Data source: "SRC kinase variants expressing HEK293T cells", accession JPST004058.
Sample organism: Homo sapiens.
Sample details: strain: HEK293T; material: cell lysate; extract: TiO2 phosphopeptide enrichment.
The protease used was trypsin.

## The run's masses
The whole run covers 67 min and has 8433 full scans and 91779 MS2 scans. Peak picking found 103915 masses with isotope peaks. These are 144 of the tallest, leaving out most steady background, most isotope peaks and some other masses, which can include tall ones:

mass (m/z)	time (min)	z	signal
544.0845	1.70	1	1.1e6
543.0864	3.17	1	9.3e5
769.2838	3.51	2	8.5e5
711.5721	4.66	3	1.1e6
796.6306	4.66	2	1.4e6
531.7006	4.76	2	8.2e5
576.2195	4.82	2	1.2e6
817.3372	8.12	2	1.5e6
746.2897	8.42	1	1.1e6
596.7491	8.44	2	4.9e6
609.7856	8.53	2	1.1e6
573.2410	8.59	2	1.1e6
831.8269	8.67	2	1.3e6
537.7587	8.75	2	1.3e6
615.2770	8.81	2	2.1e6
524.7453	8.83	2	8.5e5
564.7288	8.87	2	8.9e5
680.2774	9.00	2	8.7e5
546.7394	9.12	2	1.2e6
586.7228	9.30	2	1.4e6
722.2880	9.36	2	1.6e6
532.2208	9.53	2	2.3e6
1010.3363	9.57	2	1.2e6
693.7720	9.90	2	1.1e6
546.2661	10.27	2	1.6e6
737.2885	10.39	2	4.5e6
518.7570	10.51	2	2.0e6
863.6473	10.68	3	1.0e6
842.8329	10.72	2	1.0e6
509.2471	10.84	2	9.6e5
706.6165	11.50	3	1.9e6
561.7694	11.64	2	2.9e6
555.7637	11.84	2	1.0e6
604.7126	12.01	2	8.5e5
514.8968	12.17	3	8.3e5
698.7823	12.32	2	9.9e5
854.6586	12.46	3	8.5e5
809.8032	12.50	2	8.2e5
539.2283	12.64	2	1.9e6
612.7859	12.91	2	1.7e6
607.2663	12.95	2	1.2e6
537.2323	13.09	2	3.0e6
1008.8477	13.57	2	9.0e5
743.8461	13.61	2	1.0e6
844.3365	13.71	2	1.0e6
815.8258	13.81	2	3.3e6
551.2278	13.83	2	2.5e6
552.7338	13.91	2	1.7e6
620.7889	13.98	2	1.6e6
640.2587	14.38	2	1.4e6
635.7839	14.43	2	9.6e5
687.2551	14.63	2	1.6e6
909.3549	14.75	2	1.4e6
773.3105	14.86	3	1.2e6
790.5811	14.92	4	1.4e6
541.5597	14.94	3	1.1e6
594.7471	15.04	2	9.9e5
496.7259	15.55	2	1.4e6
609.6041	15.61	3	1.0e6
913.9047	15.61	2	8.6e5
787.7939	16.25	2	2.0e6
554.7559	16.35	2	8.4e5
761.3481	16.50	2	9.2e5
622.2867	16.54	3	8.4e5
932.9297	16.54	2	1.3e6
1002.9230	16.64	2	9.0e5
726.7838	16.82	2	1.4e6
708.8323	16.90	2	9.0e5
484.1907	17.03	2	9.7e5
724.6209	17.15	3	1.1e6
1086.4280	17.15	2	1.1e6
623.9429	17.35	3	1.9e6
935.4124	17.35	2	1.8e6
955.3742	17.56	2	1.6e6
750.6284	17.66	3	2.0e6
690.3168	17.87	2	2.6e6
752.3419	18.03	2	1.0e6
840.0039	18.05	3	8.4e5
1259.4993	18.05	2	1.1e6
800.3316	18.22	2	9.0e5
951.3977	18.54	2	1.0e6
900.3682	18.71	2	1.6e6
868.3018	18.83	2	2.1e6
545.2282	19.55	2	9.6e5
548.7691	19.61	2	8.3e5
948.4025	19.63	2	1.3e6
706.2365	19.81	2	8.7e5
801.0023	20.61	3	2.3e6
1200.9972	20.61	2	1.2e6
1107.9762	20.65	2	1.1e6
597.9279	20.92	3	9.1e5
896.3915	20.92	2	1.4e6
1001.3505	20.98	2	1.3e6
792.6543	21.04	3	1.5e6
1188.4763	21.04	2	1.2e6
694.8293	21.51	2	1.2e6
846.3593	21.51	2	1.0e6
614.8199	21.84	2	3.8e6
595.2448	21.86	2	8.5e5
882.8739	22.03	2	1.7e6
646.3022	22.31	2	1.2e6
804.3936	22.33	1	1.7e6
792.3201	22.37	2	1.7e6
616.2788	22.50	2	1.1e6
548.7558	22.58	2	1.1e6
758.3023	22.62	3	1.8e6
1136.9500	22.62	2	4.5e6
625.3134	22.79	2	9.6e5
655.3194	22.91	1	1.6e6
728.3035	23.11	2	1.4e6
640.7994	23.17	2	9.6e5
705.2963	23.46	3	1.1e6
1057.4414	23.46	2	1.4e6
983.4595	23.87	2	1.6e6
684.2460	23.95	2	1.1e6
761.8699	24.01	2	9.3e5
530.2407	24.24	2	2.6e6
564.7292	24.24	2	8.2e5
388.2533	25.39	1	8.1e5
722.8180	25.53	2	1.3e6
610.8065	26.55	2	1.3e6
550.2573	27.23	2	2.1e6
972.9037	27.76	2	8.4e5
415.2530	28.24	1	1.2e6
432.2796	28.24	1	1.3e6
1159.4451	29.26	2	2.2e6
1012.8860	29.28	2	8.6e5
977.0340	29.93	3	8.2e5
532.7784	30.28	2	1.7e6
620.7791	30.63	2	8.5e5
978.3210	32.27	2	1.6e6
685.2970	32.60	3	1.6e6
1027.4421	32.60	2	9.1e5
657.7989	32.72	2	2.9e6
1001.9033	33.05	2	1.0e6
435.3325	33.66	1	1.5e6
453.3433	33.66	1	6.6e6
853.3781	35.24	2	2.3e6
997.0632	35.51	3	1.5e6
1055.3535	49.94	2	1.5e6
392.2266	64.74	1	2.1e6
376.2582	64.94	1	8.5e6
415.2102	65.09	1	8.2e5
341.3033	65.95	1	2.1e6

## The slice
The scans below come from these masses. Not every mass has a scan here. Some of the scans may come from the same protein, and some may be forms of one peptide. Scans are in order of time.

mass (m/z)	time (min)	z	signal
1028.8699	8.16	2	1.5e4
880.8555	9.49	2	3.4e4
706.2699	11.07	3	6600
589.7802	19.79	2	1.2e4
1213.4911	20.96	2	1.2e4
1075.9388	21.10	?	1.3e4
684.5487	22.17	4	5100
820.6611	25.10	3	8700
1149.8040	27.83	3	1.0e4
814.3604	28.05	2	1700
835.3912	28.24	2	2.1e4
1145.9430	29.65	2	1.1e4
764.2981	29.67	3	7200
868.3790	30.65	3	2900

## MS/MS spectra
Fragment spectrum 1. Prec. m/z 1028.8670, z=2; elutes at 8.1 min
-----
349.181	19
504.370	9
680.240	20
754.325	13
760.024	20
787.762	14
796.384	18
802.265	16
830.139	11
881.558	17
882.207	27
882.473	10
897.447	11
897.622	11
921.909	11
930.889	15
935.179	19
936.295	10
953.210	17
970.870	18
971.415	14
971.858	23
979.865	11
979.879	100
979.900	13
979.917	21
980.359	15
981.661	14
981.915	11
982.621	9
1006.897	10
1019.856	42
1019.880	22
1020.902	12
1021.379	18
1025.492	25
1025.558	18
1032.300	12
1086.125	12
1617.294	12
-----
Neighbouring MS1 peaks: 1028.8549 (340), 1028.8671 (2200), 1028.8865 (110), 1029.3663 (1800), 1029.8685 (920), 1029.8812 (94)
Putative IDs:
1) S(ph)RTGS(ph)ESS(ph)QTGTSTTSSR	less likely, 25%
2) S(ph)RT(ph)GSESS(ph)QTGTSTTSSR	less likely, 10%
3) SRT(ph)GS(ph)ESS(ph)QTGTSTTSSR	less likely, 5%
4) S(ph)RTGS(ph)ES(ph)SQTGTSTTSSR	less likely, 5%
5) another sequence or form	about even, 55%
Too few site-determining ions to place the modification firmly.
Peak labels (best match): 349.18 is y3, 680.24 is b6-H3PO4, 796.38 is y8, 979.88 is precursor-H3PO4++, 1019.86 is precursor-H2O++, 1025.49 is y10

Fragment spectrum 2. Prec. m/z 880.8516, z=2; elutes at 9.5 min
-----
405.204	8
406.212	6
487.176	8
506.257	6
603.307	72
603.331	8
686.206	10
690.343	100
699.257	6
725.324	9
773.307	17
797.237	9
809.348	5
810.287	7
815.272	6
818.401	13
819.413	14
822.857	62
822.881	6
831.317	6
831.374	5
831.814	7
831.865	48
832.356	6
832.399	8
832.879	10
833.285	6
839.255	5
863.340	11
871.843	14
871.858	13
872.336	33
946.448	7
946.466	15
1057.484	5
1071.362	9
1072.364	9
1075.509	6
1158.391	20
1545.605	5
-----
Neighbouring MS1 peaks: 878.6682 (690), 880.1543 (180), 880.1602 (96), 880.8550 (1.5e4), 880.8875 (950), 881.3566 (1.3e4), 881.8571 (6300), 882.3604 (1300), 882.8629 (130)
Putative IDs:
1) SQSS(ph)DTEQQSPTSGGGK	more likely than not, 70%
2) SQS(ph)SDTEQQSPTSGGGK	less likely, 25%
3) SQSSDT(ph)EQQSPTSGGGK	less likely, 5%
Too few site-determining ions to place the modification firmly.
Peak labels (best match): 405.20 is y5, 487.18 is b5-H3PO4, 506.26 is y6, 603.31 is y7, 686.21 is b6, 690.34 is y8, 773.31 is y15++, 797.24 is b7-H2O, 818.40 is y9, 831.87 is precursor-H3PO4++, 871.84 is precursor-H2O++, 872.34 is precursor-NH3++, 946.47 is y10, 1057.48 is y11-H2O, 1071.36 is b9, 1072.36 is b9 isotope, 1075.51 is y11, 1158.39 is b10, 1545.61 is y15

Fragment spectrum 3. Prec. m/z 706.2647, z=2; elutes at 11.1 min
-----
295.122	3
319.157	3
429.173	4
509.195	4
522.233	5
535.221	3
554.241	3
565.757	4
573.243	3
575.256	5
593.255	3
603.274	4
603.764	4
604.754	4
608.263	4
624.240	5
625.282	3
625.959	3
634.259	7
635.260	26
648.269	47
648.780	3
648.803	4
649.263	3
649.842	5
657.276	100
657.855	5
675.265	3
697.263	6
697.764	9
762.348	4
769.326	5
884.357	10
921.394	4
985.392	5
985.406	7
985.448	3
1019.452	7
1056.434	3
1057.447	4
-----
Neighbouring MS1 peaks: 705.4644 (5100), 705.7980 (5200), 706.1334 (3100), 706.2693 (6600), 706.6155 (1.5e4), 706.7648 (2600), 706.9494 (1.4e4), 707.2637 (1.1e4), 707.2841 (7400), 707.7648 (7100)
Putative IDs:
1) S(ph)TSATDTHHVEM(ox)	about even, 60%
2) STS(ph)ATDTHHVEM(ox)	less likely, 10%
3) ST(ph)SATDTHHVEM(ox)	less likely, 5%
4) another sequence or form	less likely, 25%
Too few site-determining ions to place the modification firmly.
Peak labels (best match): 657.28 is precursor-H3PO4++, 697.26 is precursor-H2O++, 697.76 is precursor-NH3++, 769.33 is y6, 884.36 is y7, 985.41 is y8, 1019.45 is b10-H3PO4, 1056.43 is y9, 1057.45 is y9 isotope

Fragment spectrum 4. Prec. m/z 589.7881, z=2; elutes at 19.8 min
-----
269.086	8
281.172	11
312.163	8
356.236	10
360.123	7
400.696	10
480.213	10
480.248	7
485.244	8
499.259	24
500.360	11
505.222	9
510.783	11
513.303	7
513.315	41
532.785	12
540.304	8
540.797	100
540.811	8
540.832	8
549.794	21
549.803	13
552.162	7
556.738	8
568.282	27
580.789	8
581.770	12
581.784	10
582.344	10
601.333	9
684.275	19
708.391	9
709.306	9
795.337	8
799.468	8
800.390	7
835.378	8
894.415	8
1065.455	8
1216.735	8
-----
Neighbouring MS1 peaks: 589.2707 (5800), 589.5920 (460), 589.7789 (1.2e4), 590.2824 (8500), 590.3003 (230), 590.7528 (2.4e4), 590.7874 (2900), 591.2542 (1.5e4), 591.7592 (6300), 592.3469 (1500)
Putative IDs:
1) NRLDS(ph)PQIR	highly likely, 90%
Peak labels: 356.24 is a3, 499.26 is b4, 513.32 is y4, 540.80 is precursor-H3PO4++, 568.28 is b5-H3PO4, 580.79 is precursor-H2O++, 582.34 is y5-H3PO4, 795.34 is y6

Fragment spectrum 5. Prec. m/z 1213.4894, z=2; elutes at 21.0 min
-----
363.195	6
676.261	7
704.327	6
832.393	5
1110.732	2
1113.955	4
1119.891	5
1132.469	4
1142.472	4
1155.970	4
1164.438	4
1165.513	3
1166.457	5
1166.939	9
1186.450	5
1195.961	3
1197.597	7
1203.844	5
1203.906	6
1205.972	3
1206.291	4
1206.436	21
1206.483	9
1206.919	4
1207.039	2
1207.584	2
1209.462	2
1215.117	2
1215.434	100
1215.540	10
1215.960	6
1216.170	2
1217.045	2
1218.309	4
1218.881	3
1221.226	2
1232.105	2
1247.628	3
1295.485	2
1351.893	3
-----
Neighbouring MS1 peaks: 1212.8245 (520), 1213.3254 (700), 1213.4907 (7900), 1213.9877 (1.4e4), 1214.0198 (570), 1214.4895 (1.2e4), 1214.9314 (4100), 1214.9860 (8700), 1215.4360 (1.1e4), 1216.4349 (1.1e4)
Putative IDs:
1) SGGGTGEEPGS(ph)QGLNGEAGPEDSTR	about even, 40%
2) S(ph)GGGTGEEPGSQGLNGEAGPEDSTR	less likely, 15%
3) another sequence or form	about even, 45%
Too few site-determining ions to place the modification firmly.
Peak labels (best match): 363.20 is y3, 704.33 is y6, 832.39 is y8, 1132.47 is y11

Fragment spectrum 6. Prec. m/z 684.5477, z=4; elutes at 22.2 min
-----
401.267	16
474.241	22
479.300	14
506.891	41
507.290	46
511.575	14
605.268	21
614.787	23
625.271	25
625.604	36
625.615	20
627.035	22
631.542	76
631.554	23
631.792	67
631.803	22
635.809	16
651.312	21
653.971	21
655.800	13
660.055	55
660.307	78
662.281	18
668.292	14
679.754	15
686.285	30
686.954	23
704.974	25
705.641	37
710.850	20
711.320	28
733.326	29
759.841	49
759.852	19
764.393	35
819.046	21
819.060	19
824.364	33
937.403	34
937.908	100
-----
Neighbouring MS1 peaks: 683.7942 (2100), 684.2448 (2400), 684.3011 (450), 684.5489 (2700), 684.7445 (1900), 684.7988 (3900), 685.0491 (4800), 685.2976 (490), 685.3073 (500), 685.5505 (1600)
Putative IDs:
1) GGS(ph)PIIQEPEEPSEHREESS(ph)PRK	about even, 50%
2) GGS(ph)PIIQEPEEPSEHREES(ph)SPRK	less likely, 25%
3) GGS(ph)PIIQEPEEPS(ph)EHREESSPRK	less likely, 10%
Too few site-determining ions to place the modification firmly.
Peak labels (best match): 506.89 is y12+++, 507.29 is b6-H3PO4, 605.27 is b6, 625.27 is y15+++, 625.60 is y15+++ isotope, 660.06 is precursor-H3PO4++++, 660.31 is precursor-H3PO4++++ isotope, 668.29 is y16+++, 710.85 is y12-H3PO4++, 711.32 is y11++, 733.33 is b7, 759.84 is y12++, 764.39 is b8-H3PO4, 824.36 is y13++, 937.40 is y15++

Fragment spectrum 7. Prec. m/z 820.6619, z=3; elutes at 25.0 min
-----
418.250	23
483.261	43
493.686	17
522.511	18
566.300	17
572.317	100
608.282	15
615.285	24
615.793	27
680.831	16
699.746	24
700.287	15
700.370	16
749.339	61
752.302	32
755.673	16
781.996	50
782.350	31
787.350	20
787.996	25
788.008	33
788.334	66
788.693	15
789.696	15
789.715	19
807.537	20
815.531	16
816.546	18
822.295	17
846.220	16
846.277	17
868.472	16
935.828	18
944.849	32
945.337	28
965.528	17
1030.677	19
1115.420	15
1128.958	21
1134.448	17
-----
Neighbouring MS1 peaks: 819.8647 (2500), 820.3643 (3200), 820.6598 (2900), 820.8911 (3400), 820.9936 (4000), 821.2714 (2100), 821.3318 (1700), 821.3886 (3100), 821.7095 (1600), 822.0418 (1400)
Putative IDs:
1) EHYPVSS(ph)PSS(ph)PS(ph)PPAQPGGVSR	about even, 40%
2) EHYPVS(ph)SPSS(ph)PS(ph)PPAQPGGVSR	less likely, 15%
3) EHYPVSS(ph)PS(ph)SPS(ph)PPAQPGGVSR	less likely, 10%
4) another sequence or form	less likely, 35%
Too few site-determining ions to place the modification firmly.
Peak labels (best match): 483.26 is y10++, 566.30 is y12-H3PO4++, 572.32 is y6, 608.28 is b5-H2O, 615.29 is y12++, 615.79 is y12++ isotope, 700.37 is y7, 782.35 is b7-H3PO4, 788.00 is precursor-H3PO4+++, 788.33 is precursor-H3PO4+++ isotope, 868.47 is y9, 935.83 is b16-H2O++, 944.85 is b16++, 965.53 is y10, 1134.45 is b21-H2O++

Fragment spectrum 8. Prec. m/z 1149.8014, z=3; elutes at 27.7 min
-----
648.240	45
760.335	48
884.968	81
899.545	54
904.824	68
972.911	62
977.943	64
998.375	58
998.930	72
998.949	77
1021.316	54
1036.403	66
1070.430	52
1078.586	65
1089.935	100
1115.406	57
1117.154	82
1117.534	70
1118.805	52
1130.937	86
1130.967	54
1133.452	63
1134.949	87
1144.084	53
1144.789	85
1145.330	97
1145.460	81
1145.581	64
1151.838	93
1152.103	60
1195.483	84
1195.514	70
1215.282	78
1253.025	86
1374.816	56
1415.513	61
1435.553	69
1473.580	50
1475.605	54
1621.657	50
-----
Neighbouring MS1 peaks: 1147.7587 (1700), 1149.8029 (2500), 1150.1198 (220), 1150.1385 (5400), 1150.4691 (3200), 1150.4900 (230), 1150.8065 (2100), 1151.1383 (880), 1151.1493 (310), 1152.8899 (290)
Putative IDs:
1) REESPMDVDQPS(ph)PSAQDTQSIASDGT(ph)PQGEK	less likely, 15%
2) REES(ph)PMDVDQPSPSAQDTQSIASDGT(ph)PQGEK	less likely, 15%
3) REESPMDVDQPS(ph)PSAQDTQSIAS(ph)DGTPQGEK	less likely, 5%
4) REES(ph)PMDVDQPSPSAQDTQSIAS(ph)DGTPQGEK	less likely, 5%
5) another sequence or form	about even, 60%
Too few site-determining ions to place the modification firmly.
Peak labels (best match): 648.24 is internal PS(ph)PSAQ, 998.38 is y9, 998.93 is y19++, 1089.94 is b19++, 1117.15 is precursor-H3PO4+++, 1130.97 is y21++, 1133.45 is b20++, 1253.03 is y24-H3PO4++, 1473.58 is y27++

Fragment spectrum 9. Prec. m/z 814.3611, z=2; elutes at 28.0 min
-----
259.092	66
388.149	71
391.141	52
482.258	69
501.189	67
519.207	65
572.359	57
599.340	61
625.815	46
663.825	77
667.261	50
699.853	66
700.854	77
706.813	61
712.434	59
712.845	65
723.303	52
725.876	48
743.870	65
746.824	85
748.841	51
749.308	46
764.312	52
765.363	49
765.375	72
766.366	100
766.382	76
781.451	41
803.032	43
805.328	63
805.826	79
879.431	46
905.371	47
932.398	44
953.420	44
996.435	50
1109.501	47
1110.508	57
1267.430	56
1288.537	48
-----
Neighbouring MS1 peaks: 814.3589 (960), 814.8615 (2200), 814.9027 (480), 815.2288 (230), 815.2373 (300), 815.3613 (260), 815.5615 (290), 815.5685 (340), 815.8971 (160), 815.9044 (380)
Putative IDs:
1) KLEEVLS(ph)TEGAEEN	about even, 45%
2) another sequence or form	about even, 55%
Peak labels: 391.14 is y3, 482.26 is b4-H2O, 501.19 is y5-H2O, 519.21 is y5, 599.34 is b5, 712.43 is b6, 749.31 is y7, 765.38 is precursor-H3PO4++, 781.45 is b7-H3PO4, 879.43 is b7, 1109.50 is b9, 1110.51 is b9 isotope, 1288.54 is y12-H3PO4

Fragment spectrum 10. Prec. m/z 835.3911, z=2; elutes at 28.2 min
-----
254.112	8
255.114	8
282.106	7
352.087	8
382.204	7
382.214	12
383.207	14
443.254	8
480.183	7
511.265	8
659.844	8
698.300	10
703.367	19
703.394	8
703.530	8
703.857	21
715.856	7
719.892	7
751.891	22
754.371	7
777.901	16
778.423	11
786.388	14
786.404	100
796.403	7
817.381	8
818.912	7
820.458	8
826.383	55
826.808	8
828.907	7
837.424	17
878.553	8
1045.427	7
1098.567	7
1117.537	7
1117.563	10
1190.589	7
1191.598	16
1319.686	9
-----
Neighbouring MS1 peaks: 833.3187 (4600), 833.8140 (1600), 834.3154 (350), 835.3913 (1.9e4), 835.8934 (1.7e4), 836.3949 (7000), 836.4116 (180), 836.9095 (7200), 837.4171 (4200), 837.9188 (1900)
Putative IDs:
1) S(ph)PSKPLPEVTDEYK	highly likely, 90%
Peak labels: 254.11 is b3-H3PO4, 352.09 is b3, 382.20 is b4-H3PO4, 480.18 is b4, 659.84 is y11++, 703.37 is y12++, 751.89 is y13++, 754.37 is y6, 786.40 is precursor-H3PO4++, 826.38 is precursor-H2O++, 1190.59 is y10

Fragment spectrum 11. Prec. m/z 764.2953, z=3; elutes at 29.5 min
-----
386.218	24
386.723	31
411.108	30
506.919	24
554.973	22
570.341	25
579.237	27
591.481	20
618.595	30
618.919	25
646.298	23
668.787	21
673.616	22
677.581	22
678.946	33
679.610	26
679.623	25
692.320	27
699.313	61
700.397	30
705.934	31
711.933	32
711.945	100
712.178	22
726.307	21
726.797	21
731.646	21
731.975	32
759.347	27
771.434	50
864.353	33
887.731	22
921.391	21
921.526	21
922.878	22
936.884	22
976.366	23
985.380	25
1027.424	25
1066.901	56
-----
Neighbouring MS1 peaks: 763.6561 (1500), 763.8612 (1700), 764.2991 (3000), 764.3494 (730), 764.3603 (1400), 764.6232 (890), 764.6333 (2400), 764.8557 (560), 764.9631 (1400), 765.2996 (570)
Putative IDs:
1) SAYQEYDS(ph)DS(ph)DVPEELKR	highly likely, 85%
2) another sequence or form	less likely, 15%
Peak labels: 386.22 is y6++, 579.24 is b5, 668.79 is y11-H3PO4++, 726.31 is y12-H3PO4++, 771.43 is y6, 976.37 is y15-H2O++, 985.38 is y15++, 1066.90 is y16++

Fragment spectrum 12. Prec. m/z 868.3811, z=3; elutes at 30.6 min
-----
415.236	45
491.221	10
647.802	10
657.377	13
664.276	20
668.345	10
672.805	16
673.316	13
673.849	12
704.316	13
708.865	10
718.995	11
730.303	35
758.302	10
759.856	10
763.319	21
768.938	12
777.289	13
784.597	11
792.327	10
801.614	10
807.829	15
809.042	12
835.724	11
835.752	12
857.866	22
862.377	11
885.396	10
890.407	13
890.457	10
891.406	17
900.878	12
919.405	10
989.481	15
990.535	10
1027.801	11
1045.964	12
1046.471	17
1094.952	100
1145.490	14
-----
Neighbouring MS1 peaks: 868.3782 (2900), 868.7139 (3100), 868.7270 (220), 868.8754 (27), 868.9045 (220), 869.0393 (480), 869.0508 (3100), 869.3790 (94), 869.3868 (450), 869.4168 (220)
Putative IDs:
1) AMIVPSS(ph)PSKT(ph)PEEVSTPAEEEK	more likely than not, 70%
2) AMIVPSS(ph)PS(ph)KTPEEVSTPAEEEK	less likely, 10%
3) AMIVPS(ph)SPSKT(ph)PEEVSTPAEEEK	less likely, 5%
4) another sequence or form	less likely, 15%
Too few site-determining ions to place the modification firmly.
Peak labels (best match): 415.24 is b4, 668.35 is b7-H3PO4, 672.81 is y12++, 763.32 is y13++, 807.83 is b14++, 835.72 is precursor-H3PO4+++, 862.38 is precursor-H2O+++, 890.41 is y8, 900.88 is b16++, 919.41 is y16++, 989.48 is y9, 1045.96 is y19-H3PO4++, 1046.47 is y19-H3PO4++ isotope, 1094.95 is y19++

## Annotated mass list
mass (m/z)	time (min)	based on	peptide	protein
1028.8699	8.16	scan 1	S(ph)RTGS(ph)ESS(ph)QTGTSTTSSR (only a guess)	EIF4B, if the peptide is right
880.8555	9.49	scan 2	SQSS(ph)DTEQQSPTSGGGK (site uncertain)	EIF4B
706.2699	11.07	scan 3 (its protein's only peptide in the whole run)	S(ph)TSATDTHHVEM(ox) (uncertain)	BCKDK, if the peptide is right (rests on one peptide)
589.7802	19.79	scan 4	NRLDS(ph)PQIR	SRGAP2
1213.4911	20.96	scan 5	SGGGTGEEPGS(ph)QGLNGEAGPEDSTR (only a guess)	PPM1G, if the peptide is right
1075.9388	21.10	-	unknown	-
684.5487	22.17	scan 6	GGS(ph)PIIQEPEEPSEHREESS(ph)PRK (site uncertain)	ANK2
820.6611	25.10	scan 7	EHYPVSS(ph)PSS(ph)PS(ph)PPAQPGGVSR (only a guess)	ANKRD17, if the peptide is right
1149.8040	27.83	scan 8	REESPMDVDQPS(ph)PSAQDTQSIASDGT(ph)PQGEK (only a guess)	HUWE1, if the peptide is right
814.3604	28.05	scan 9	KLEEVLS(ph)TEGAEEN (only a guess)	PPM1G, if the peptide is right
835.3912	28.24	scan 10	S(ph)PSKPLPEVTDEYK	SSB
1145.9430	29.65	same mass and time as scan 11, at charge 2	SAYQEYDS(ph)DS(ph)DVPEELKR	VPS50
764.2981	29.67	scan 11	SAYQEYDS(ph)DS(ph)DVPEELKR	VPS50
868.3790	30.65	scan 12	AMIVPSS(ph)PSKT(ph)PEEVSTPAEEEK (site uncertain)	ANK2

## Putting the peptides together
- Scans 6 and 12: 2 peptides of Ankyrin-2 (ANK2, Q01484). These scans cover residues 3787-3809 and 3821-3843 of its 3957 residues.